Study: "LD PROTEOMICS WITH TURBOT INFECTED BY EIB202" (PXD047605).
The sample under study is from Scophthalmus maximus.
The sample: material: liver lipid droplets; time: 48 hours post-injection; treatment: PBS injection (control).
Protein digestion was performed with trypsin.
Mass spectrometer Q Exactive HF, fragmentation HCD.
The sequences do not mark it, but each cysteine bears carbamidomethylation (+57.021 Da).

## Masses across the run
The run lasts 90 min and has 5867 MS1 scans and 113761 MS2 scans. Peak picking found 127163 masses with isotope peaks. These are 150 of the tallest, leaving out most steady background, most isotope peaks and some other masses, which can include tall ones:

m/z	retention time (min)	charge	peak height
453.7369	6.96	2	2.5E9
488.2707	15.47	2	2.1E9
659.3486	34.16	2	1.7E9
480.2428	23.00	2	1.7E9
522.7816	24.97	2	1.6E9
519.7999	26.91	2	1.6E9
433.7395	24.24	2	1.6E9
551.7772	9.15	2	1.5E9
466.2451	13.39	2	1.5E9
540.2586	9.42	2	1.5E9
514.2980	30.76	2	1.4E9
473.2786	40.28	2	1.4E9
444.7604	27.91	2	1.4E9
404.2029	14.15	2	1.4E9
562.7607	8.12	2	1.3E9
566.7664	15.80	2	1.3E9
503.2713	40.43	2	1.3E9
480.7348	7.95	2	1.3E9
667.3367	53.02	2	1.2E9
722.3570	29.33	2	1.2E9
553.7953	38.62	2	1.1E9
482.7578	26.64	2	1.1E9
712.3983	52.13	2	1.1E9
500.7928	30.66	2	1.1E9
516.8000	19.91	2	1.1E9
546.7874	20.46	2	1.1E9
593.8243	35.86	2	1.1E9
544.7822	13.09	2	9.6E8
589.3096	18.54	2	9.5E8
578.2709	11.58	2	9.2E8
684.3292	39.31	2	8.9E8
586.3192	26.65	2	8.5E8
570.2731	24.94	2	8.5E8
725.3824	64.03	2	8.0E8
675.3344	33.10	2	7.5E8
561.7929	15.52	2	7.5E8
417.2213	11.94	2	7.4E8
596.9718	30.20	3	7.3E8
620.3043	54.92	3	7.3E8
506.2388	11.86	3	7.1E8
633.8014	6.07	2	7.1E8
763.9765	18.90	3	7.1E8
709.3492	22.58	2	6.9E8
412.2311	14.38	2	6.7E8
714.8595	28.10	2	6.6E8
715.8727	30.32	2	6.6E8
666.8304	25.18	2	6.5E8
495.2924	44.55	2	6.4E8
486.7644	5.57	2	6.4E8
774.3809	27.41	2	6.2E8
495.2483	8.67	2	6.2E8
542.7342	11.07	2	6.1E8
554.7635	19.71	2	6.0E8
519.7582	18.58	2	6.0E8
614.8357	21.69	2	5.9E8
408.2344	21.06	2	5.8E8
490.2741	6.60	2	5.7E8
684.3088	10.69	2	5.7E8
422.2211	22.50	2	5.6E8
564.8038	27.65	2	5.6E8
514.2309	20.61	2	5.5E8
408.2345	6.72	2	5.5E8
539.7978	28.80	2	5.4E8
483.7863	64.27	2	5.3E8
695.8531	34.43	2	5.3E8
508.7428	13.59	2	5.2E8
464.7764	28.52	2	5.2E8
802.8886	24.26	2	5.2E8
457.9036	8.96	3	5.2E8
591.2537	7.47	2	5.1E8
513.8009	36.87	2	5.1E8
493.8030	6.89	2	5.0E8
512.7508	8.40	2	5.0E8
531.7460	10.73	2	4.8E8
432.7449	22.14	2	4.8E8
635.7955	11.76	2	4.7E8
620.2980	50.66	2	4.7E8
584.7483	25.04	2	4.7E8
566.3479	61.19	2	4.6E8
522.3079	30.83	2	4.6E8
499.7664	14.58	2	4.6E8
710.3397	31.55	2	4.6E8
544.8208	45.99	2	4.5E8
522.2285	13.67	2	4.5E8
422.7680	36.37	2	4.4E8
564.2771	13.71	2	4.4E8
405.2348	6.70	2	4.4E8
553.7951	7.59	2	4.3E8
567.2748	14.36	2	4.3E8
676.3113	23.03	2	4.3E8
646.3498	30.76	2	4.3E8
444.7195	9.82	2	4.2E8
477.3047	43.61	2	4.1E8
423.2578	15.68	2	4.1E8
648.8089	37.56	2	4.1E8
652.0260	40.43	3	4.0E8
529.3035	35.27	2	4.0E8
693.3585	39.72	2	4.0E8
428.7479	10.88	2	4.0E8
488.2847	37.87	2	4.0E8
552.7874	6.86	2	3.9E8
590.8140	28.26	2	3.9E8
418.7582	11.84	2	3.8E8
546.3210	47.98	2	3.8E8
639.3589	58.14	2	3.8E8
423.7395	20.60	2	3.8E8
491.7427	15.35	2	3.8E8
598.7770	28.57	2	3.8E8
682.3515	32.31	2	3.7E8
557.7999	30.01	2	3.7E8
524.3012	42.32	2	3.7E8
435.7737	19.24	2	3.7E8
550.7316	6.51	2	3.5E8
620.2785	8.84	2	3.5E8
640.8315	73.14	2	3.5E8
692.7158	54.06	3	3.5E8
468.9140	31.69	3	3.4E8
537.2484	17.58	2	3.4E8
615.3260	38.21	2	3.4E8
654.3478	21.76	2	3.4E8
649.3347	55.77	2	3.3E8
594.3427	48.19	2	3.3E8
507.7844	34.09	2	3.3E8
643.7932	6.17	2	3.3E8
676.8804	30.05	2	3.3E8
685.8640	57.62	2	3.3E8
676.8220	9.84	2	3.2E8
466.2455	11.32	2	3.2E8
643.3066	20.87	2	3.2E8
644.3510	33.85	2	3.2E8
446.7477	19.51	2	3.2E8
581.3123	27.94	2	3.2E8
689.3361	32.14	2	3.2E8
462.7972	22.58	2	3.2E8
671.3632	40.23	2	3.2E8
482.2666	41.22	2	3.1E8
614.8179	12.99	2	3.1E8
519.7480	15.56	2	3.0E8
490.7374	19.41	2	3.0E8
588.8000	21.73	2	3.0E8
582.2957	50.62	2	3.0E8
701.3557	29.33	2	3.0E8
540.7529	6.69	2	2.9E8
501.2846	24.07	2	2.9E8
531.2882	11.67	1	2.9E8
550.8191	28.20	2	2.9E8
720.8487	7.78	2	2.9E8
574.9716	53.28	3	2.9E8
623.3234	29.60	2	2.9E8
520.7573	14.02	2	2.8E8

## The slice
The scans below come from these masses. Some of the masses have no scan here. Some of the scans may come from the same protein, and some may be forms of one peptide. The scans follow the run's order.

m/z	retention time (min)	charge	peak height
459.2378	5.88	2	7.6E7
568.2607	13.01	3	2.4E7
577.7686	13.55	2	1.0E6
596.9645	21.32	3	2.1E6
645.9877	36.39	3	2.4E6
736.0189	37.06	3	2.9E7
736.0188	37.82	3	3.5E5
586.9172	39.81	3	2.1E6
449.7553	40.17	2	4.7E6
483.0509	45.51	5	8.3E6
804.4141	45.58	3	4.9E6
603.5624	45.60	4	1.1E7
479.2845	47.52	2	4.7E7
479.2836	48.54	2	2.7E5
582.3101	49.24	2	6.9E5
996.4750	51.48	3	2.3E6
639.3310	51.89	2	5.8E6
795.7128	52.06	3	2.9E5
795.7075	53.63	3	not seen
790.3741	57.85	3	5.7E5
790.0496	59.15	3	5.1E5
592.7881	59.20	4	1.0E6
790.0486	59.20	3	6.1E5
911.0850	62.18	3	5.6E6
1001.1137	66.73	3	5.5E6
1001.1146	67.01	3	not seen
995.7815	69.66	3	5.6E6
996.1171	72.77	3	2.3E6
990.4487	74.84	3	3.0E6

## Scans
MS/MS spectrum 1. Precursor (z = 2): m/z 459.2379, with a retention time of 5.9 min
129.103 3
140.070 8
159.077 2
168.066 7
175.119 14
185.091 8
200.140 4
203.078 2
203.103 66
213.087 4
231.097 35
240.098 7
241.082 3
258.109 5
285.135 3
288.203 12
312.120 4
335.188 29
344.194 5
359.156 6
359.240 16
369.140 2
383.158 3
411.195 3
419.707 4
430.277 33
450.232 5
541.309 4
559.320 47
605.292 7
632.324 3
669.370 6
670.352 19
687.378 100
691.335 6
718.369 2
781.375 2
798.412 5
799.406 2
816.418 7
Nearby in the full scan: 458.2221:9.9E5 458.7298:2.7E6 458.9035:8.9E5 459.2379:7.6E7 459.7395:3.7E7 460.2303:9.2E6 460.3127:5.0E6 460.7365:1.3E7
What it could be:
1) TEQEAALR | 99%
Source protein: Amine oxidase (F2P81_014458, A0A6A4SJ03)
Peak identities:
y1 175.12
a2 203.10
b2-H2O 213.09
b2 231.10
internal-EQ-H2O 240.10
internal-EQ 258.11
y2 288.20
y6-H2O^2 335.19
y6^2 344.19
b3 359.16
y3 359.24
y4 430.28
parent-H2O^2 450.23
y5-H2O 541.31
y5 559.32
y6-H2O 669.37
y6-NH3 670.35
y6 687.38
y7-H2O 798.41
y7 816.42

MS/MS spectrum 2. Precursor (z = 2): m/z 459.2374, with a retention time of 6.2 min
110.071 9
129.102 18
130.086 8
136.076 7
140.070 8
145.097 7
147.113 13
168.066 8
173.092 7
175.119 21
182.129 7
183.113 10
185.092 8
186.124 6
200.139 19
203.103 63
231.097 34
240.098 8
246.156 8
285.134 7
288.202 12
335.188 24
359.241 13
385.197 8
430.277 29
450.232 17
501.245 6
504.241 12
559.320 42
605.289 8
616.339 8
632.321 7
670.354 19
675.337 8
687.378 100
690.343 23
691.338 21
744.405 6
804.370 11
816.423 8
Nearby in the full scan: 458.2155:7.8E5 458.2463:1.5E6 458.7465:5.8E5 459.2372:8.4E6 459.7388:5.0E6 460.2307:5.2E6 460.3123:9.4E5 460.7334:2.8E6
The same precursor as scan 1 and at about the same time. Recurring here: that scan's b2, y1, y2, y3, y4, y5, y6 and y7.
What it could be:
1) TEQEAALR | 99%
Source protein: Amine oxidase (F2P81_014458, A0A6A4SJ03)
Peak identities:
y1 175.12
a2 203.10
b2 231.10
y2 288.20
y6-H2O^2 335.19
y3 359.24
y4 430.28
parent-H2O^2 450.23
y5 559.32
y6-NH3 670.35
y6 687.38
y7 816.42

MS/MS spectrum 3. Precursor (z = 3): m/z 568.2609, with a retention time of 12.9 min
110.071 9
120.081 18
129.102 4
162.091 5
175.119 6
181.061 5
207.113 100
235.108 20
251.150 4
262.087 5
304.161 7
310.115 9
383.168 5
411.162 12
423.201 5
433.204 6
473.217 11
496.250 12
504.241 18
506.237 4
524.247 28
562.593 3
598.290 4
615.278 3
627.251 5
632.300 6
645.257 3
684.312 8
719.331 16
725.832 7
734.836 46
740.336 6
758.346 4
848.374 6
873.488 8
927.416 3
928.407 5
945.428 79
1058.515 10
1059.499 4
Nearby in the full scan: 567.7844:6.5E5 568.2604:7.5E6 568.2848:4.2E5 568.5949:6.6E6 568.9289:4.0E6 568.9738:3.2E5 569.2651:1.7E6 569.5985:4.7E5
What it could be:
1) SFTGDHLPESQAEER | 99%
Source protein: Amine oxidase (F2P81_014458, A0A6A4SJ03)
Peak identities:
immonium H 110.07
immonium F 120.08
y1 175.12
a2 207.11
b2 235.11
internal-HL 251.15
y2 304.16
internal-GDH 310.12
internal-TGDH 411.16
internal-GDHL 423.20
y3 433.20
y8^2 473.22
y4 504.24
y10^2 598.29
y5-NH3 615.28
b6-H2O 627.25
y5 632.30
b6 645.26
y12^2 684.31
y6 719.33
y13-H2O^2 725.83
y13^2 734.84
b7-H2O 740.34
b7 758.35
y7 848.37
y8-H2O 927.42
y8-NH3 928.41
y8 945.43
y9 1058.52

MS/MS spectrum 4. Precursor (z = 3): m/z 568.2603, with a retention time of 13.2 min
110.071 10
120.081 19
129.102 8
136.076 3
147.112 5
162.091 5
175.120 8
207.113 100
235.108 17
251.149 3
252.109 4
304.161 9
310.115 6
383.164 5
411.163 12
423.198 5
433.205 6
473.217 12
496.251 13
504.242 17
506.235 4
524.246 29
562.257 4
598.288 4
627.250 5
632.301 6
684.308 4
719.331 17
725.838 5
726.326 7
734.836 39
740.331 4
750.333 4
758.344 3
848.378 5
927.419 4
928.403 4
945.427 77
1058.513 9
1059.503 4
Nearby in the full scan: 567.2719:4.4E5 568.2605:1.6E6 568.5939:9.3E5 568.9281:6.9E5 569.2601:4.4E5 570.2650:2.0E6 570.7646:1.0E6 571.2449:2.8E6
The same precursor as scan 3 and at about the same time. Recurring here: scan 3's y6, y7, y8, y8^2, y9, y10^2, y12^2 and y13^2.
What it could be:
1) SFTGDHLPESQAEER | 99%
Source protein: Amine oxidase (F2P81_014458, A0A6A4SJ03)
Peak identities:
immonium H 110.07
immonium F 120.08
y1 175.12
a2 207.11
b2 235.11
internal-HL 251.15
y2 304.16
internal-GDH 310.12
internal-TGDH 411.16
internal-GDHL 423.20
y3 433.21
y8^2 473.22
y4 504.24
parent-H2O^3 562.26
y10^2 598.29
b6-H2O 627.25
y5 632.30
y12^2 684.31
y6 719.33
y13-H2O^2 725.84
y13-NH3^2 726.33
y13^2 734.84
b7-H2O 740.33
b7 758.34
y7 848.38
y8-H2O 927.42
y8-NH3 928.40
y8 945.43
y9 1058.51

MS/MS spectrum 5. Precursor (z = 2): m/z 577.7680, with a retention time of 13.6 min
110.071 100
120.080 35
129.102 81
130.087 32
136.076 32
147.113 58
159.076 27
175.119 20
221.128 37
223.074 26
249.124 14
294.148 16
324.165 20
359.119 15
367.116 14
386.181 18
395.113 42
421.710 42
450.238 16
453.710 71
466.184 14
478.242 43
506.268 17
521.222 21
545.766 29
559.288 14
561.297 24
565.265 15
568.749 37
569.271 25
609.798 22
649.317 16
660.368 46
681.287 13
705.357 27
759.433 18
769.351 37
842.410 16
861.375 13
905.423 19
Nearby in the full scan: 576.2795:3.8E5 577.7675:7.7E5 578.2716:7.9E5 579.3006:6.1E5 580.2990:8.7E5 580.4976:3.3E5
What it could be:
1) TFHGFDGVM[Oxidation]K | 99%
Source protein: Amine oxidase (F2P81_014458, A0A6A4SJ03)
Peak identities:
immonium H 110.07
immonium F 120.08
y1-H2O 129.10
y1-NH3 130.09
y1 147.11
a2 221.13
b2 249.12
y2 294.15
b3 386.18
y8-CH4SO^2 421.71
y4 450.24
y8^2 453.71
parent-CH4SO^2 545.77
y5 565.27
y7-CH4SO 705.36
y7 769.35
y8-CH4SO 842.41

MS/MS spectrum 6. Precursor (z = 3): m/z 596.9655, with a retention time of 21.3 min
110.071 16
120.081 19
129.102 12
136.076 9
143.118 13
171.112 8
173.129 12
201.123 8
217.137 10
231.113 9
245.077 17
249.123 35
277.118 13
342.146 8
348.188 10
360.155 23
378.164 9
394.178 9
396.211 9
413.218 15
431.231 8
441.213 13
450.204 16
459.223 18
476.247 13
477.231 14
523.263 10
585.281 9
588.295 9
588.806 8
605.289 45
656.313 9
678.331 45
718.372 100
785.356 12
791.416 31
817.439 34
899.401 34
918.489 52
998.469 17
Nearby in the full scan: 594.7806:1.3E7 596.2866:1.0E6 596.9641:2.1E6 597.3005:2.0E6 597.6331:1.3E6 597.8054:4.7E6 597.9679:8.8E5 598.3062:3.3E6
What it could be:
1) YGHQVAENVLGNIHTH | 90%
Source protein: Amine oxidase (F2P81_014458, A0A6A4SJ03)
Peak identities:
immonium H 110.07
immonium Y 136.08
y7^2 396.21
b8^2 450.20
b5 585.28
b6 656.31
y6 678.33
b7 785.36
y7 791.42
b8 899.40
b9 998.47

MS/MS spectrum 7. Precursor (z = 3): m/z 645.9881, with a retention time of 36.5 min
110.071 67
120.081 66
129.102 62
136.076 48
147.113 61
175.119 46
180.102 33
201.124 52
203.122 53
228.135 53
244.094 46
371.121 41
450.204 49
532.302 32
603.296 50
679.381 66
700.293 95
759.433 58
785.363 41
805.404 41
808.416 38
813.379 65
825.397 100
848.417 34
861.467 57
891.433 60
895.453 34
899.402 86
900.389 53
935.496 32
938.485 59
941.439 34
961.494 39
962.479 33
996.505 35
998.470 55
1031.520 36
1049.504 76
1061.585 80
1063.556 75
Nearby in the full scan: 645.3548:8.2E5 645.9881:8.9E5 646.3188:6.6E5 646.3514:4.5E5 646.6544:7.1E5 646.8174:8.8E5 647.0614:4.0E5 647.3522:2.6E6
Relative to scan 6, this peptide measures about 147.07 Da heavier. The peaks in common include that scan's b7, b8, b8^2 and b9. Shifted by that mass: scan 6's y6 to 825.40 (y7 here), y7 to 938.49 (y8 here).
What it could be:
1) YGHQVAENVLGNIHTHF | 80%
Source protein: Amine oxidase (F2P81_014458, A0A6A4SJ03), if the peptide is right
Peak identities:
immonium H 110.07
immonium F 120.08
immonium Y 136.08
b8^2 450.20
b7 785.36
y7 825.40
b8 899.40
y8 938.49
b9 998.47

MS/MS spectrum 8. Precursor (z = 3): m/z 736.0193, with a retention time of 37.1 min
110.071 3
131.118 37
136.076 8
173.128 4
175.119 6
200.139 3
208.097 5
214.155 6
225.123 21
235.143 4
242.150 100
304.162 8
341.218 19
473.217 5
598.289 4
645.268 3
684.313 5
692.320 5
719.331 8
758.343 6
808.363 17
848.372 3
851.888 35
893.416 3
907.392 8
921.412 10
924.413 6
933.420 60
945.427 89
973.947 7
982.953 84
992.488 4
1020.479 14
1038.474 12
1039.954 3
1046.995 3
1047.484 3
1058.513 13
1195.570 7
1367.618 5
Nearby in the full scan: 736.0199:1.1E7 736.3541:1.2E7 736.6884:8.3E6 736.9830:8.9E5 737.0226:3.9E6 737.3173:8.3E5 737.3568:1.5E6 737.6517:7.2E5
Relative to scan 3, this peptide measures about 503.28 Da heavier. The peaks in common include that scan's y2, y6, y7, y8, y8^2, y9, y10^2 and y12^2.
What it could be:
1) LQVYSFTGDHLPESQAEER | 99%
Source protein: Amine oxidase (F2P81_014458, A0A6A4SJ03)
Peak identities:
immonium H 110.07
immonium Y 136.08
y1 175.12
a2 214.16
b2-NH3 225.12
b2 242.15
y2 304.16
b3 341.22
y8^2 473.22
y10^2 598.29
y12^2 684.31
y6 719.33
y14^2 808.36
y7 848.37
y15^2 851.89
y16-H2O^2 924.41
y16^2 933.42
y8 945.43
y17-H2O^2 973.95
y17^2 982.95
y18-NH3^2 1038.47
y9 1058.51
y10 1195.57
y12 1367.62

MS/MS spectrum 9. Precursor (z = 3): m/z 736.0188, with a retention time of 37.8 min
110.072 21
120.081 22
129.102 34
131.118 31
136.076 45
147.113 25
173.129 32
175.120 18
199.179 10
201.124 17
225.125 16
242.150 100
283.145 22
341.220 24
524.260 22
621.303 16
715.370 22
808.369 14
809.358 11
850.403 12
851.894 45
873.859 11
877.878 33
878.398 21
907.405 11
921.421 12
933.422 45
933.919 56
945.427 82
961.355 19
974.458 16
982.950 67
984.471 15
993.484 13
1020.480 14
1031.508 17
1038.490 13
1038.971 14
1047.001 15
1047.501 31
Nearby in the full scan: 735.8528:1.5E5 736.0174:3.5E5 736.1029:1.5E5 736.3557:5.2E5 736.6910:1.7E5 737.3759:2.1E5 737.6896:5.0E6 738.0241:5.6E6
Same precursor as scan 8. Recurring here: that scan's b2, b3, y1, y8, y14^2, y16^2 and y17^2.
What it could be:
1) LQVYSFTGDHLPESQAEER | 90%
Source protein: Amine oxidase (F2P81_014458, A0A6A4SJ03)
Peak identities:
immonium H 110.07
immonium F 120.08
immonium Y 136.08
y1 175.12
b2-NH3 225.13
b2 242.15
b3 341.22
y14^2 808.37
b15^2 851.89
y16^2 933.42
y16^2+i 933.92
y8 945.43
y17-NH3^2 974.46
y17^2 982.95
b9-H2O 993.48
y18^2 1047.00
y18^2+i 1047.50

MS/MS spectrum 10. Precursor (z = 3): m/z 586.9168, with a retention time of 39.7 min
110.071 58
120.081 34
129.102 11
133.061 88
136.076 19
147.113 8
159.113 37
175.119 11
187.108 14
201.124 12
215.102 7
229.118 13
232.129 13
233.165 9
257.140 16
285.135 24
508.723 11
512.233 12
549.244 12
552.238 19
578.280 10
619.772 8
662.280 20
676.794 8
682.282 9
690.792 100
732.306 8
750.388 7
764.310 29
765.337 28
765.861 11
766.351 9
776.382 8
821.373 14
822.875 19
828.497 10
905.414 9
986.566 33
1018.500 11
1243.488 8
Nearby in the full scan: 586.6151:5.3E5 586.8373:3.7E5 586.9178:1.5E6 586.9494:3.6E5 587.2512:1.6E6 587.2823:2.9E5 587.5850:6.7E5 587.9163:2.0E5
What it could be:
1) HFADFFHNSYGGM[Oxidation]VN | 99%
Source protein: Amine oxidase (F2P81_014458, A0A6A4SJ03)
Peak identities:
immonium H 110.07
immonium F 120.08
y1 133.06
immonium Y 136.08
y2-NH3 215.10
y2 232.13
a2 257.14
b2 285.14
b8^2 508.72
b9^2 552.24
b11^2 662.28
b12-NH3^2 682.28
b12^2 690.79
b13^2 764.31
b6 765.34

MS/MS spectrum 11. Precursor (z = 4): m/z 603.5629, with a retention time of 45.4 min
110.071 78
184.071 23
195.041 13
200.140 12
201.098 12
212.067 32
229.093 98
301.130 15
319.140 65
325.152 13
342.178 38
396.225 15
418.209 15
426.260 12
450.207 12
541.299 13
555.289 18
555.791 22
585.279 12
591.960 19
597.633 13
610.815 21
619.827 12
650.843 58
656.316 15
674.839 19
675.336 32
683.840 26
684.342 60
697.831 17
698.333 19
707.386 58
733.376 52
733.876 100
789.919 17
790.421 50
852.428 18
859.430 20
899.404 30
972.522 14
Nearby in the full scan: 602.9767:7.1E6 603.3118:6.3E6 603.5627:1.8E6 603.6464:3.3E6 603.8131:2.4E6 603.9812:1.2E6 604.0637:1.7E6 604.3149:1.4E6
Compared with scan 6, this peptide measures about 622.35 Da heavier. The peaks in common include that scan's b5, b6, b8 and b8^2. Moved by the same mass, divided by the ion's charge: scan 6's y7^2 to 707.39 (y12^2 here).
What it could be:
1) YGHQVAENVLGNIHTHFISFK | 90%
Source protein: Amine oxidase (F2P81_014458, A0A6A4SJ03)
Peak identities:
immonium H 110.07
b8^2 450.21
b5 585.28
y11^2 650.84
b6 656.32
y12^2 707.39
b8 899.40

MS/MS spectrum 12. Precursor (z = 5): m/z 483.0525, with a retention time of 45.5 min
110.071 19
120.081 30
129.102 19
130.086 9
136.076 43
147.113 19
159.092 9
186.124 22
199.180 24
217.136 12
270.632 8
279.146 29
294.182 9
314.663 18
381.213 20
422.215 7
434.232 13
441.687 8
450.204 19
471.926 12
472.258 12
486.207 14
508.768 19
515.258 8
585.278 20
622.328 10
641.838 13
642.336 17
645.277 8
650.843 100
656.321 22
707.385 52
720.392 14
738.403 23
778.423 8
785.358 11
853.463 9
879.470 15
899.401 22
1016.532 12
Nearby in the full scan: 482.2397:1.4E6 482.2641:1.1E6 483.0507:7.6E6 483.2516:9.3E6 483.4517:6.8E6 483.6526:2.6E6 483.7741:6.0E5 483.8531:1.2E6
The same neutral mass as scan 11, at another charge and at about the same time. Recurring here: scan 11's b5, b6, b8, b8^2, y11^2 and y12^2.
What it could be:
1) YGHQVAENVLGNIHTHFISFK | 99%
Source protein: Amine oxidase (F2P81_014458, A0A6A4SJ03)
Peak identities:
immonium H 110.07
immonium F 120.08
y1-H2O 129.10
y1-NH3 130.09
immonium Y 136.08
y1 147.11
y2 294.18
y3 381.21
internal-GHQV 422.22
y11^3 434.23
b8-NH3^2 441.69
b8^2 450.20
y12^3 471.93
y12^3+i 472.26
b4 486.21
y8^2 508.77
b5 585.28
y10^2 622.33
y11-H2O^2 641.84
y11-NH3^2 642.34
y11^2 650.84
b6 656.32
y12^2 707.39
y6 778.42
b7 785.36
y7 879.47
b8 899.40
y8 1016.53

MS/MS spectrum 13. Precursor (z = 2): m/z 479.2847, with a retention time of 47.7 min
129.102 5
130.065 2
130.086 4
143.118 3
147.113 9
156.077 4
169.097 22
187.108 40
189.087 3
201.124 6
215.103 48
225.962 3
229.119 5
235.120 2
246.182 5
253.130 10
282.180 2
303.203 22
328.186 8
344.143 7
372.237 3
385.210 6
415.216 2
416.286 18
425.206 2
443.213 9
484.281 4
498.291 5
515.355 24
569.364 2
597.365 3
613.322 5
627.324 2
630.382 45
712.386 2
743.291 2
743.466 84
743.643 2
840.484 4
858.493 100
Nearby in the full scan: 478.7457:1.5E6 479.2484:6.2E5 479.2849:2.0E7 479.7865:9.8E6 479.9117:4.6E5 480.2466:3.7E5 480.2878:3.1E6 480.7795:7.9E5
What it could be:
1) VDLDVLGVK | 99%
Source protein: Amine oxidase (F2P81_014458, A0A6A4SJ03)
Peak identities:
y1-H2O 129.10
y1-NH3 130.09
y1 147.11
a2 187.11
internal-DL-CO 201.12
b2 215.10
internal-DL 229.12
y2 246.18
y3 303.20
b3 328.19
internal-DLD 344.14
y7^2 372.24
internal-DVLG 385.21
a4 415.22
y4 416.29
b4-H2O 425.21
b4 443.21
y5 515.36
y6 630.38
b7 712.39
y7 743.47
y8-H2O 840.48
y8 858.49

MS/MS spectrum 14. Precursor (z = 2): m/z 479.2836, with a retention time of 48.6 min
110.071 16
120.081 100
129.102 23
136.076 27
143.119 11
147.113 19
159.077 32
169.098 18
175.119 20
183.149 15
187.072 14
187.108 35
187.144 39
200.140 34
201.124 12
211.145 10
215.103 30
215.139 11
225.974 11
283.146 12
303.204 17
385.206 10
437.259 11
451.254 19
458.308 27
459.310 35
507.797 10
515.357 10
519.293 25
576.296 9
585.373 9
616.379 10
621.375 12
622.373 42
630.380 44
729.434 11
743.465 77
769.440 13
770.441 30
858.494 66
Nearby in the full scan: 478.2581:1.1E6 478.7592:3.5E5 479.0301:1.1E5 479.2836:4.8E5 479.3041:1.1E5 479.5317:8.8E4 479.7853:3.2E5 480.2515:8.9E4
Same precursor as scan 13. Shared peaks include scan 13's b2, y1, y3, y5, y6, y7 and y8.
What it could be:
1) VDLDVLGVK | 99%
Source protein: Amine oxidase (F2P81_014458, A0A6A4SJ03)
Peak identities:
y1-H2O 129.10
y1 147.11
a2 187.11
b2 215.10
y3 303.20
internal-DVLG 385.21
y5 515.36
y6 630.38
y7 743.47
y8 858.49

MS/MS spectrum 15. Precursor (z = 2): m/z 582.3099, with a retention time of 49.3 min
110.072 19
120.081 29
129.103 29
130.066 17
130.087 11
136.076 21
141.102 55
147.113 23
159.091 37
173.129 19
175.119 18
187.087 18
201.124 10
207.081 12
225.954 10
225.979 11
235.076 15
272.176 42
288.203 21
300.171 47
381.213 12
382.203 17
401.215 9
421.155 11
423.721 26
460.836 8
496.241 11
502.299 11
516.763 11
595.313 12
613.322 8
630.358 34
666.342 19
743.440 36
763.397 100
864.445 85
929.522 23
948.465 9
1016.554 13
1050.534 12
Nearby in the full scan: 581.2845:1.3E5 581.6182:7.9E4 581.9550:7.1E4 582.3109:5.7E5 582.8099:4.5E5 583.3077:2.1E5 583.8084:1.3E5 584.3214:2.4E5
What it could be:
1) IWTPAVDFSK | 99%
Source protein: Amine oxidase (F2P81_014458, A0A6A4SJ03)
Peak identities:
immonium F 120.08
y1-H2O 129.10
y1-NH3 130.09
y1 147.11
immonium W 159.09
a2 272.18
b2 300.17
y3 381.21
y7^2 382.20
b3 401.22
y8-H2O^2 423.72
y4 496.24
y9-H2O^2 516.76
y5 595.31
y6 666.34
y7 763.40
y8 864.45
y9 1050.53

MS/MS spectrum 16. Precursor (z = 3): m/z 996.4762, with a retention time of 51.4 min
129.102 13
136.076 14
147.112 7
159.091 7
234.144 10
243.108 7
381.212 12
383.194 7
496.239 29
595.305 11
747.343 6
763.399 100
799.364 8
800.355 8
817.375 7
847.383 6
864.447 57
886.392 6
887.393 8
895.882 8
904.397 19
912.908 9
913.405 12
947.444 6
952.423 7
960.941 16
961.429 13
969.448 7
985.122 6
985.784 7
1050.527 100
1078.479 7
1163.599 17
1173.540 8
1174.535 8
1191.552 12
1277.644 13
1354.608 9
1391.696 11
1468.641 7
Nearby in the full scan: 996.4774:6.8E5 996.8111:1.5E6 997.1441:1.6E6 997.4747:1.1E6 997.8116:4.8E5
Against scan 15, the neutral mass is about 1823.80 Da heavier. Recurring here: that scan's y1, y3, y4, y5, y7, y8 and y9.
What it could be:
1) QKDSEQTSSSLYNQNNIWTPAVDFSK | 99%
Source protein: Amine oxidase (F2P81_014458, A0A6A4SJ03)
Peak identities:
y1-H2O 129.10
immonium Y 136.08
y1 147.11
immonium W 159.09
y2 234.14
internal-NQ 243.11
y3 381.21
internal-PAVD 383.19
y4 496.24
y5 595.31
y7 763.40
b7-H2O 799.36
b7-NH3 800.36
b7 817.38
b15-NH3^2 847.38
y8 864.45
b8-H2O 886.39
b8 904.40
b16^2 912.91
b16^2+i 913.41
b17-NH3^2 960.94
b17^2 969.45
y9 1050.53
b10 1078.48
y10 1163.60
b11-H2O 1173.54
b11-NH3 1174.54
b11 1191.55
y11 1277.64
b12 1354.61
y12 1391.70
b13 1468.64

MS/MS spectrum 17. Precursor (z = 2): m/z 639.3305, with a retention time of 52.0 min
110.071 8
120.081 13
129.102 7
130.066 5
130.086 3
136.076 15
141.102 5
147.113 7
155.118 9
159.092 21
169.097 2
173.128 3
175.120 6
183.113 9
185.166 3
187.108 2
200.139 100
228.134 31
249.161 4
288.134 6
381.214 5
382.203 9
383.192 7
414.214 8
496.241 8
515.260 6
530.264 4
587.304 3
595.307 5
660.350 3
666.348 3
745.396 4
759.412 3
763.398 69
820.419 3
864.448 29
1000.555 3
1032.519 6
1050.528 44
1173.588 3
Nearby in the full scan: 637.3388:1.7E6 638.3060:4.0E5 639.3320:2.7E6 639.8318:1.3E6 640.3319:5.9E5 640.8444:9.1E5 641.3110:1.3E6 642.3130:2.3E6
Compared with scan 15, this peptide measures about 114.04 Da heavier. Shared peaks include scan 15's y3, y4, y5, y6, y7, y7^2, y8 and y9. Moved by the same mass: scan 15's b2 to 414.21 (b3 here), b3 to 515.26 (b4 here).
What it could be:
1) NIWTPAVDFSK | 99%
Source protein: Amine oxidase (F2P81_014458, A0A6A4SJ03)
Peak identities:
immonium F 120.08
y1-H2O 129.10
y1-NH3 130.09
internal-PA-CO 141.10
y1 147.11
immonium W 159.09
internal-PA 169.10
a2 200.14
b2 228.13
internal-WT 288.13
y3 381.21
y7^2 382.20
internal-PAVD 383.19
b3 414.21
y4 496.24
b4 515.26
internal-PAVDF 530.26
y5 595.31
y6 666.35
y7-H2O 745.40
y7 763.40
y8 864.45
y9-H2O 1032.52
y9 1050.53

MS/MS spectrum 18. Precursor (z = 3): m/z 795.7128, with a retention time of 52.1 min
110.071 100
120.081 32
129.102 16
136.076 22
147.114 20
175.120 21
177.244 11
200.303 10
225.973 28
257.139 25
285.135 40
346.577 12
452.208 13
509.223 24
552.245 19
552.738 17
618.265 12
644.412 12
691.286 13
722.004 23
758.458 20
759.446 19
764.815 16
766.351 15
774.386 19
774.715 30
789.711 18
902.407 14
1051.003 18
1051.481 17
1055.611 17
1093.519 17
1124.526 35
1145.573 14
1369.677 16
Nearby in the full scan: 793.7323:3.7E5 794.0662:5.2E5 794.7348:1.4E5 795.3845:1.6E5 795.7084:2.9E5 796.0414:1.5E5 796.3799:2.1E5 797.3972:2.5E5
What it could be:
1) HFADFFHN[Deamidated]SYGGM[Oxidation]VNSALVVR | 75%
2) HFADFFHNSYGGM[Oxidation]VNSALVVR with an M+1 precursor | 10%
Source protein: Amine oxidase (F2P81_014458, A0A6A4SJ03)
Peak identities for the first candidate:
immonium H 110.07
immonium F 120.08
immonium Y 136.08
y1 175.12
a2 257.14
b2 285.14
b8^2 509.22
b9^2 552.74
b5 618.27
y6 644.41
b12^2 691.29
y7 758.46
b13^2 764.82
parent-CH4SO^3 774.39
parent-CH4SO^3+i 774.72
parent-H2O^3 789.71
b7 902.41
y19^2 1051.00
y20^2 1124.53

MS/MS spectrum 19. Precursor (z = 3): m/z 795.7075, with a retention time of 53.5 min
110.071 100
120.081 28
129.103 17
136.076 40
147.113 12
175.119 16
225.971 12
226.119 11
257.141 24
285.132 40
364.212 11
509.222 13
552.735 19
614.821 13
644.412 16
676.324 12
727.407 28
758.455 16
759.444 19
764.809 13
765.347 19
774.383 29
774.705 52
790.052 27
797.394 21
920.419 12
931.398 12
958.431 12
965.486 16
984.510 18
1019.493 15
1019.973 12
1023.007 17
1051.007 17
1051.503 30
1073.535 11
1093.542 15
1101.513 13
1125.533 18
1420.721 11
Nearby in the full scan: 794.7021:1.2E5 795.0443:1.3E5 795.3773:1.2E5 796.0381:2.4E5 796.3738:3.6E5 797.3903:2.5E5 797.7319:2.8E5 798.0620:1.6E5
What it could be:
1) HFADFFHN[Deamidated]SYGGM[Oxidation]VNSALVVR | 85%
Source protein: Amine oxidase (F2P81_014458, A0A6A4SJ03)
Peak identities:
immonium H 110.07
immonium F 120.08
immonium Y 136.08
y1 175.12
a2 257.14
b2 285.13
b8^2 509.22
b9^2 552.74
y6 644.41
y13-NH3^2 676.32
y7 758.46
b13^2 764.81
b6 765.35
parent-CH4SO^3 774.38
parent-NH3^3 790.05
y19^2 1051.01
y19^2+i 1051.50

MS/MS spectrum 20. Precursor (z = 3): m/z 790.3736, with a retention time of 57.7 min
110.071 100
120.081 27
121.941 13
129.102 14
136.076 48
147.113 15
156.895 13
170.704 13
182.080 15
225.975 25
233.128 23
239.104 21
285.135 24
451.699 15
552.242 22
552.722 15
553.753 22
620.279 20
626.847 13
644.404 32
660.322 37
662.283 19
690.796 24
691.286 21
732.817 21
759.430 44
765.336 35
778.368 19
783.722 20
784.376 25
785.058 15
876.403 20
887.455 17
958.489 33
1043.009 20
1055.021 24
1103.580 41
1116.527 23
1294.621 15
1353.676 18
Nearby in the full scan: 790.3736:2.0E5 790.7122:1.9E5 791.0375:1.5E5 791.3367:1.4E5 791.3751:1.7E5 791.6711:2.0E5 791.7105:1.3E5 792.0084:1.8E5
Against scan 19, the neutral mass is about 16.00 Da lighter. Recurring here: scan 19's b2, b6 and y6. Shifted by that mass, divided by the ion's charge: scan 19's y19^2 to 1043.01.
What it could be:
1) HFADFFHNSYGGMVN[Deamidated]SALVVR | 98%
Source protein: Amine oxidase (F2P81_014458, A0A6A4SJ03)
Peak identities:
immonium H 110.07
immonium F 120.08
immonium Y 136.08
b2 285.14
b7^2 451.70
b9^2 552.24
y6 644.40
b11^2 662.28
b12^2 690.80
y7 759.43
b6 765.34
parent-H2O^3 784.38
y19^2 1043.01
y11 1103.58
y20^2 1116.53
y13 1353.68

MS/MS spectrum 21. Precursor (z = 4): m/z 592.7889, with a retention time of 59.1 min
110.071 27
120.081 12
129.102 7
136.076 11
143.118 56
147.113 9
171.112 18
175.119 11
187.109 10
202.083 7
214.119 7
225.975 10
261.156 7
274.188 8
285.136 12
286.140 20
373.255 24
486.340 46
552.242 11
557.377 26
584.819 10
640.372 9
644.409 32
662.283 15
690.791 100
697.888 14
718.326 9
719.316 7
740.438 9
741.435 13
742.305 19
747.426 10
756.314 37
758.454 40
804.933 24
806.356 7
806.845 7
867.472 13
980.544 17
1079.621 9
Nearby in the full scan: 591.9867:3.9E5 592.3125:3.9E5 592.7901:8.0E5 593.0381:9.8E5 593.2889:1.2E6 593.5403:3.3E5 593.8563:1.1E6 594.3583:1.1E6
Against scan 20, this peptide measures about 0.97 Da lighter. Recurring here: scan 20's b2, b9^2, b11^2, b12^2 and y6. Shifted by that mass: scan 20's y7 to 758.45.
What it could be:
1) HFADFFHNSYGGMVNSALVVR | 99%
Source protein: Amine oxidase (F2P81_014458, A0A6A4SJ03)
Peak identities:
immonium H 110.07
immonium F 120.08
immonium Y 136.08
y1 175.12
internal-NS 202.08
internal-VN 214.12
y2 274.19
b2 285.14
y3 373.26
y4 486.34
b9^2 552.24
y5 557.38
y6 644.41
b11^2 662.28
b12^2 690.79
y7-H2O 740.44
y7-NH3 741.44
b13^2 756.31
y7 758.45

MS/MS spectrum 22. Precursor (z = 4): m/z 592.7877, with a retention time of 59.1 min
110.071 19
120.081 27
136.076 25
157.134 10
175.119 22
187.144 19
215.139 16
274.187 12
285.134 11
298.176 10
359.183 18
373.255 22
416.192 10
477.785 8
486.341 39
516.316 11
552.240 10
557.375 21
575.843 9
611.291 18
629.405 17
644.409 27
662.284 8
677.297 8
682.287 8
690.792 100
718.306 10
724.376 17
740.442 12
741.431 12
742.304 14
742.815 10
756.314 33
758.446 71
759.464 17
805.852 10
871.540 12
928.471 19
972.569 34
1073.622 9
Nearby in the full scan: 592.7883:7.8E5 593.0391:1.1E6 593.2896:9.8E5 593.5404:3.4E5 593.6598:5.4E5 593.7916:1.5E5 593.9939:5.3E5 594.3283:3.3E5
Same precursor as scan 21 and at about the same time. Shared peaks include scan 21's b13^2, y1, y2, y3, y4, y5, y6 and y7.
What it could be:
1) HFADFFHNSYGGMVNSALVVR | 99%
Source protein: Amine oxidase (F2P81_014458, A0A6A4SJ03)
Peak identities:
immonium H 110.07
immonium F 120.08
immonium Y 136.08
y1 175.12
y2 274.19
b2 285.13
y3 373.26
y4 486.34
b9^2 552.24
y5 557.38
y6 644.41
b11^2 662.28
b12-NH3^2 682.29
b12^2 690.79
y7-H2O 740.44
y7-NH3 741.43
b13^2 756.31
y7 758.45
b14^2 805.85

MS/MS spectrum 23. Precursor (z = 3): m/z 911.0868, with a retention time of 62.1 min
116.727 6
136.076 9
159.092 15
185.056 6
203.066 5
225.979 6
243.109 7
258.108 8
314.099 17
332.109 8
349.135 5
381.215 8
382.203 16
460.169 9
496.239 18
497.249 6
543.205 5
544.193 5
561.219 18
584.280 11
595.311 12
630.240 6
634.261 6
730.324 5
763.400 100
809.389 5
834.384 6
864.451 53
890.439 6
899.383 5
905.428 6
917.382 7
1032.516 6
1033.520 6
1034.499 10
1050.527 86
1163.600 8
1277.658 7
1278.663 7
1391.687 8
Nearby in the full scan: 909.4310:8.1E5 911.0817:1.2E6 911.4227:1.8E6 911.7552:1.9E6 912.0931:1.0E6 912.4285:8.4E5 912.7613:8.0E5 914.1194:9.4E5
Relative to scan 16, the neutral mass is about 256.17 Da lighter. Recurring here: that scan's y4, y5, y7, y8, y9, y10, y11 and y12. Shifted by that mass: that scan's b7 to 561.22 (b5 here).
What it could be:
1) DSEQTSSSLYNQNNIWTPAVDFSK | 99%
Source protein: Amine oxidase (F2P81_014458, A0A6A4SJ03)
Peak identities:
immonium Y 136.08
immonium W 159.09
b2-H2O 185.06
b2 203.07
internal-NQ 243.11
internal-EQ 258.11
b3-H2O 314.10
b3 332.11
y3 381.22
y7^2 382.20
b4 460.17
y4 496.24
b5-H2O 543.21
b5-NH3 544.19
b5 561.22
y5 595.31
b6-H2O 630.24
y7 763.40
y8 864.45
parent-NH3^3 905.43
b9-H2O 917.38
y9-H2O 1032.52
y18-H2O^2 1033.52
y9 1050.53
y10 1163.60
y11 1277.66
y11+i 1278.66
y12 1391.69

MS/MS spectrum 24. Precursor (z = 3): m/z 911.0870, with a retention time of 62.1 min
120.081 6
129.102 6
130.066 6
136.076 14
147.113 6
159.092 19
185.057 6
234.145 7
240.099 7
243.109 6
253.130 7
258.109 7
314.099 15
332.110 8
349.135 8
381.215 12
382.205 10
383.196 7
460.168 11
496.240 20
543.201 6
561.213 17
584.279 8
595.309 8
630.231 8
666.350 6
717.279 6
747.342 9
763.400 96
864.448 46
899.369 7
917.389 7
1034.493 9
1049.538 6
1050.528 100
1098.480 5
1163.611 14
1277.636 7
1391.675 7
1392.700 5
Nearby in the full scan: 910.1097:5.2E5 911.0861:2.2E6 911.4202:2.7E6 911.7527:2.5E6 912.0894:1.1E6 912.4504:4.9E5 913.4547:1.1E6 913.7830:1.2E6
The same precursor as scan 23 and at about the same time. Shared peaks include that scan's y3, y4, y5, y7, y7^2, y8, y9 and y10.
What it could be:
1) DSEQTSSSLYNQNNIWTPAVDFSK | 99%
Source protein: Amine oxidase (F2P81_014458, A0A6A4SJ03)
Peak identities:
immonium F 120.08
y1-H2O 129.10
immonium Y 136.08
y1 147.11
immonium W 159.09
b2-H2O 185.06
y2 234.15
internal-EQ-H2O 240.10
internal-NQ 243.11
internal-EQ 258.11
b3-H2O 314.10
b3 332.11
y3 381.22
y7^2 382.21
internal-PAVD 383.20
b4 460.17
y4 496.24
b5-H2O 543.20
b5 561.21
y5 595.31
y6 666.35
y7 763.40
y8 864.45
b9-H2O 917.39
y9 1050.53
y10 1163.61

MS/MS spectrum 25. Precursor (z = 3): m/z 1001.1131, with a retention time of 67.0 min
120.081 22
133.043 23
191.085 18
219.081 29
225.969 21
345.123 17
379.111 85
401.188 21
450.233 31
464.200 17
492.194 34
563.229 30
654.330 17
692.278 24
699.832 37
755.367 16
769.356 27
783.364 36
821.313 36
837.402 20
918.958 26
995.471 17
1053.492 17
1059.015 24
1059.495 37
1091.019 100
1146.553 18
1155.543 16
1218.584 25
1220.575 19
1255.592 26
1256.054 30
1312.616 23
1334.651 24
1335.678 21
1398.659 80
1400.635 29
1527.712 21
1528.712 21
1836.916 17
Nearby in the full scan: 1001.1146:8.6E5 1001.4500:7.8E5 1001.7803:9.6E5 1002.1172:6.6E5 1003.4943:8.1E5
What it could be:
1) M[Oxidation]ACLAEEPCSPVLEPFTFHGFDGVM[Oxidation]K | 90%
Source protein: Amine oxidase (F2P81_014458, A0A6A4SJ03)
Peak identities:
immonium F 120.08
immonium C(cam) 133.04
a2 191.09
b2 219.08
internal-PCS 345.12
b3 379.11
y4 450.23
a4 464.20
b4 492.19
b5 563.23
internal-PCSPVL 654.33
b6 692.28
y12^2 699.83
y7 769.36
b7 821.31
y16^2 918.96
y9 1053.49
y19-CH4SO^2 1059.02
y19^2 1091.02
y20-H2O^2 1146.55
y20^2 1155.54
y22^2 1255.59
y12 1398.66
y13 1527.71
y13+i 1528.71
y16 1836.92

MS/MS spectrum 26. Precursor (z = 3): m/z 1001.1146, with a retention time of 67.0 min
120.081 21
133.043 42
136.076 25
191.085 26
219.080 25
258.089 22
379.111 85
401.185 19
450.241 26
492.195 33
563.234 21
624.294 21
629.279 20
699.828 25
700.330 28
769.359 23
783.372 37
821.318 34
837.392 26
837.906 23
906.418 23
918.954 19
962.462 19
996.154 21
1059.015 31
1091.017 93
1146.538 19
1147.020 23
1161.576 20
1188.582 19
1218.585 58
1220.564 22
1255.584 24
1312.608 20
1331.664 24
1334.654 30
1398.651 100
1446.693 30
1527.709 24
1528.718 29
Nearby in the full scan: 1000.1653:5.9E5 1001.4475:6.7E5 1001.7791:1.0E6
Same precursor as scan 25 and at about the same time. The peaks in common include scan 25's y4, y7, y12, y12^2, y13, y16^2, y19^2 and y22^2.
What it could be:
1) M[Oxidation]ACLAEEPCSPVLEPFTFHGFDGVM[Oxidation]K | 90%
Source protein: Amine oxidase (F2P81_014458, A0A6A4SJ03)
Peak identities:
immonium F 120.08
immonium C(cam) 133.04
a2 191.09
b2 219.08
internal-PC 258.09
b3 379.11
y4 450.24
b4 492.20
b5 563.23
y12^2 699.83
y12^2+i 700.33
y7 769.36
b7 821.32
y8 906.42
y16^2 918.95
y17^2 962.46
y19-CH4SO^2 1059.02
y19^2 1091.02
y20-H2O^2 1146.54
y20-NH3^2 1147.02
y22^2 1255.58
y12-CH4SO 1334.65
y12 1398.65
y13 1527.71
y13+i 1528.72

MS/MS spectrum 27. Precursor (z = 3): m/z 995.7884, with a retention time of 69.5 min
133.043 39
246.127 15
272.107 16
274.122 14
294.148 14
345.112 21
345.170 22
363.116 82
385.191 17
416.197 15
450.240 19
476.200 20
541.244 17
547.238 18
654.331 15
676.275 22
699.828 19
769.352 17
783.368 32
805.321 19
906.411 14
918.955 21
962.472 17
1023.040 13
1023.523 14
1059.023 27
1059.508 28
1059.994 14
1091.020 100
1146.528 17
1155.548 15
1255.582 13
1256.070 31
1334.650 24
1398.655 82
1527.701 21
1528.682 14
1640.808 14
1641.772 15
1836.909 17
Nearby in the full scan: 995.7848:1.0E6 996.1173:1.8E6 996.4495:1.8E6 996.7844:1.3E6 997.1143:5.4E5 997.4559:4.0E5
Compared with scan 25, the neutral mass is about 15.97 Da lighter. The peaks in common include scan 25's y12, y12^2, y13, y16, y16^2, y19^2, y20^2 and y22^2. Moved by the same mass: scan 25's b7 to 805.32.
What it could be:
1) MACLAEEPCSPVLEPFTFHGFDGVM[Oxidation]K | 90%
Source protein: Amine oxidase (F2P81_014458, A0A6A4SJ03)
Peak identities:
immonium C(cam) 133.04
internal-CL-CO 246.13
internal-CL 274.12
y2 294.15
b3 363.12
internal-ACLA 416.20
y4 450.24
b4 476.20
internal-PCSPV 541.24
b5 547.24
internal-PCSPVL 654.33
b6 676.28
y12^2 699.83
y7 769.35
b7 805.32
y8 906.41
y16^2 918.96
y17^2 962.47
y19^2 1091.02
y20-H2O^2 1146.53
y20^2 1155.55
y22^2 1255.58
y12-CH4SO 1334.65
y12 1398.66
y13 1527.70
y14 1640.81
y16 1836.91

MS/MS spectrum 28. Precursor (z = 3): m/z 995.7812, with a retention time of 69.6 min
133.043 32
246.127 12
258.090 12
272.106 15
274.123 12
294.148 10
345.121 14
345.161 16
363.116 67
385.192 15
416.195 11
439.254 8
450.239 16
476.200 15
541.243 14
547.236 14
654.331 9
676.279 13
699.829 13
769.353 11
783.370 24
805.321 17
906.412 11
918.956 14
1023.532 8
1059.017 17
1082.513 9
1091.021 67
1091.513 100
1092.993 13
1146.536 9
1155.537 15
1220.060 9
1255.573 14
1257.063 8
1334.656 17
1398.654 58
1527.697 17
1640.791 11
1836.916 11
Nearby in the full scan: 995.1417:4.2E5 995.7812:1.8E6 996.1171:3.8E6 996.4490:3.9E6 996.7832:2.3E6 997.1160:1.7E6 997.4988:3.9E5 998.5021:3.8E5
The same precursor as scan 27 and at about the same time. Recurring here: that scan's y12^2, y13, y14, y16, y16^2, y19^2, y20^2 and y22^2.
What it could be:
1) MACLAEEPCSPVLEPFTFHGFDGVM[Oxidation]K | 99%
Source protein: Amine oxidase (F2P81_014458, A0A6A4SJ03)
Peak identities:
immonium C(cam) 133.04
internal-CL-CO 246.13
internal-PC 258.09
internal-CL 274.12
y2 294.15
internal-PCS 345.12
internal-ACL 345.16
b3 363.12
internal-ACLA 416.20
internal-PVLE 439.25
y4 450.24
b4 476.20
internal-PCSPV 541.24
b5 547.24
internal-PCSPVL 654.33
b6 676.28
y12^2 699.83
y7 769.35
b7 805.32
y8 906.41
y16^2 918.96
y19-CH4SO^2 1059.02
y19-NH3^2 1082.51
y19^2 1091.02
y20-H2O^2 1146.54
y20^2 1155.54
y21^2 1220.06
y22^2 1255.57
y12-CH4SO 1334.66
y12 1398.65
y13 1527.70
y14 1640.79
y16 1836.92

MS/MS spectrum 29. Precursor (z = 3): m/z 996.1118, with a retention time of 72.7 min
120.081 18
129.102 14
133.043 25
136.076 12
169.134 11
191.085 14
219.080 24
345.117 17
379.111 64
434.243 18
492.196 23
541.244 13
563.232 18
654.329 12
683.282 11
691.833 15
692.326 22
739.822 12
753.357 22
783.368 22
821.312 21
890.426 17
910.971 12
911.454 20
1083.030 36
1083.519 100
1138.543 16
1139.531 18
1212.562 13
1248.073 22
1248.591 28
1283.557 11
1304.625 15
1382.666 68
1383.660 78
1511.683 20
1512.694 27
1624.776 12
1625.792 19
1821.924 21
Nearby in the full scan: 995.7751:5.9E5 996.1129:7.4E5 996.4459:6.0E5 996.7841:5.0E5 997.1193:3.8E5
What it could be:
1) M[Oxidation]ACLAEEPCSPVLEPFTFHGFDGVMK with an M+1 precursor | 99%
Source protein: Amine oxidase (F2P81_014458, A0A6A4SJ03)
Peak identities:
immonium F 120.08
y1-H2O 129.10
immonium C(cam) 133.04
a2 191.09
b2 219.08
b3 379.11
y4 434.24
b4 492.20
internal-PCSPV 541.24
b5 563.23
internal-PCSPVL 654.33
y12^2 691.83
y7 753.36
b7 821.31
y8 890.43
y16^2 910.97
y19^2 1083.03
y10 1138.54
y12 1382.67
y12+i 1383.66
y13 1511.68
y13+i 1512.69
y14 1624.78
y14+i 1625.79

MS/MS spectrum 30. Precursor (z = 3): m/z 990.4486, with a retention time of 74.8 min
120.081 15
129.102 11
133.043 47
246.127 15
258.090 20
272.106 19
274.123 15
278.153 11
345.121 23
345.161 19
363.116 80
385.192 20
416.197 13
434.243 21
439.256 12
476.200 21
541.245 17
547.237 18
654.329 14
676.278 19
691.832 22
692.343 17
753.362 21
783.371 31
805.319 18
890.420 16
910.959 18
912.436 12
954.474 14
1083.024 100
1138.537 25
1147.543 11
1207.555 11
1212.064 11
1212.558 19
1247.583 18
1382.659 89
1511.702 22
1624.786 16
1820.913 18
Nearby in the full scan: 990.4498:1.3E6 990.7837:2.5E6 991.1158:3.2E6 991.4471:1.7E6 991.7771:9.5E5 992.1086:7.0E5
Relative to scan 28, this peptide measures about 16.00 Da lighter. The peaks in common include scan 28's b3, b4, b5, b6 and b7. Shifted by that mass: that scan's y2 to 278.15, y4 to 434.24, y7 to 753.36, y8 to 890.42, y12 to 1382.66.
What it could be:
1) MACLAEEPCSPVLEPFTFHGFDGVMK | 99%
Source protein: Amine oxidase (F2P81_014458, A0A6A4SJ03)
Peak identities:
immonium F 120.08
y1-H2O 129.10
immonium C(cam) 133.04
internal-CL-CO 246.13
internal-PC 258.09
internal-CL 274.12
y2 278.15
internal-PCS 345.12
internal-ACL 345.16
b3 363.12
internal-ACLA 416.20
y4 434.24
internal-PVLE 439.26
b4 476.20
internal-PCSPV 541.25
b5 547.24
internal-PCSPVL 654.33
b6 676.28
y12^2 691.83
y7 753.36
b7 805.32
y8 890.42
y16^2 910.96
y17^2 954.47
y19^2 1083.02
y10 1138.54
y20^2 1147.54
y21^2 1212.06
y21^2+i 1212.56
y22^2 1247.58
y12 1382.66
y13 1511.70
y14 1624.79
y16 1820.91

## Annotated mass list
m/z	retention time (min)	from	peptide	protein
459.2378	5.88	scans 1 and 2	TEQEAALR	Amine oxidase (A0A6A4SJ03)
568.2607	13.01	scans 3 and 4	SFTGDHLPESQAEER	Amine oxidase (A0A6A4SJ03)
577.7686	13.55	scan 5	TFHGFDGVM[Oxidation]K	Amine oxidase (A0A6A4SJ03)
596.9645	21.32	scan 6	YGHQVAENVLGNIHTH	Amine oxidase (A0A6A4SJ03)
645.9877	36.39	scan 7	YGHQVAENVLGNIHTHF (uncertain)	Amine oxidase (A0A6A4SJ03), if the peptide is right
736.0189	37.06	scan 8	LQVYSFTGDHLPESQAEER	Amine oxidase (A0A6A4SJ03)
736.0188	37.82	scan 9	LQVYSFTGDHLPESQAEER	Amine oxidase (A0A6A4SJ03)
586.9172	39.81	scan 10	HFADFFHNSYGGM[Oxidation]VN	Amine oxidase (A0A6A4SJ03)
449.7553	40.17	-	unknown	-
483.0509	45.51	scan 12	YGHQVAENVLGNIHTHFISFK	Amine oxidase (A0A6A4SJ03)
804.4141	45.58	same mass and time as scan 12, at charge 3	YGHQVAENVLGNIHTHFISFK	Amine oxidase (A0A6A4SJ03)
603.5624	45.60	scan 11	YGHQVAENVLGNIHTHFISFK	Amine oxidase (A0A6A4SJ03)
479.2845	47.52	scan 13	VDLDVLGVK	Amine oxidase (A0A6A4SJ03)
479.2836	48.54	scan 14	VDLDVLGVK	Amine oxidase (A0A6A4SJ03)
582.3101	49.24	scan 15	IWTPAVDFSK	Amine oxidase (A0A6A4SJ03)
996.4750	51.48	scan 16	QKDSEQTSSSLYNQNNIWTPAVDFSK	Amine oxidase (A0A6A4SJ03)
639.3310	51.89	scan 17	NIWTPAVDFSK	Amine oxidase (A0A6A4SJ03)
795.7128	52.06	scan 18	HFADFFHN[Deamidated]SYGGM[Oxidation]VNSALVVR (uncertain)	Amine oxidase (A0A6A4SJ03)
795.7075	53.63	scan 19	HFADFFHN[Deamidated]SYGGM[Oxidation]VNSALVVR	Amine oxidase (A0A6A4SJ03)
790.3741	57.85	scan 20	HFADFFHNSYGGMVN[Deamidated]SALVVR	Amine oxidase (A0A6A4SJ03)
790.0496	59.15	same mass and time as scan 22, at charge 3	HFADFFHNSYGGMVNSALVVR	Amine oxidase (A0A6A4SJ03)
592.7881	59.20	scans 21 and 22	HFADFFHNSYGGMVNSALVVR	Amine oxidase (A0A6A4SJ03)
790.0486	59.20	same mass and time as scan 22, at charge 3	HFADFFHNSYGGMVNSALVVR	Amine oxidase (A0A6A4SJ03)
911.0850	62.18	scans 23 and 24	DSEQTSSSLYNQNNIWTPAVDFSK	Amine oxidase (A0A6A4SJ03)
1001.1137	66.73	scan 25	M[Oxidation]ACLAEEPCSPVLEPFTFHGFDGVM[Oxidation]K	Amine oxidase (A0A6A4SJ03)
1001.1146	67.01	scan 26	M[Oxidation]ACLAEEPCSPVLEPFTFHGFDGVM[Oxidation]K	Amine oxidase (A0A6A4SJ03)
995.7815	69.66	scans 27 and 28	MACLAEEPCSPVLEPFTFHGFDGVM[Oxidation]K	Amine oxidase (A0A6A4SJ03)
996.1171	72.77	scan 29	M[Oxidation]ACLAEEPCSPVLEPFTFHGFDGVMK with an M+1 precursor	Amine oxidase (A0A6A4SJ03)
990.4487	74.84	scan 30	MACLAEEPCSPVLEPFTFHGFDGVMK	Amine oxidase (A0A6A4SJ03)

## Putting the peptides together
- Scans 1, 2, 3, 4, 5, 6, 8, 9, 10, 11, 12, 13, 14, 15, 16, 17, 18, 19, 20, 21, 22, 23, 24, 25, 26, 27, 28, 29 and 30: 14 peptides of Amine oxidase (F2P81_014458, A0A6A4SJ03). These scans cover residues 1692-1712, 1756-1785, 1820-1827, 1854-1872, 1886-1911 and 1988-2013 of its 2018 residues. Scan 7 may belong here too.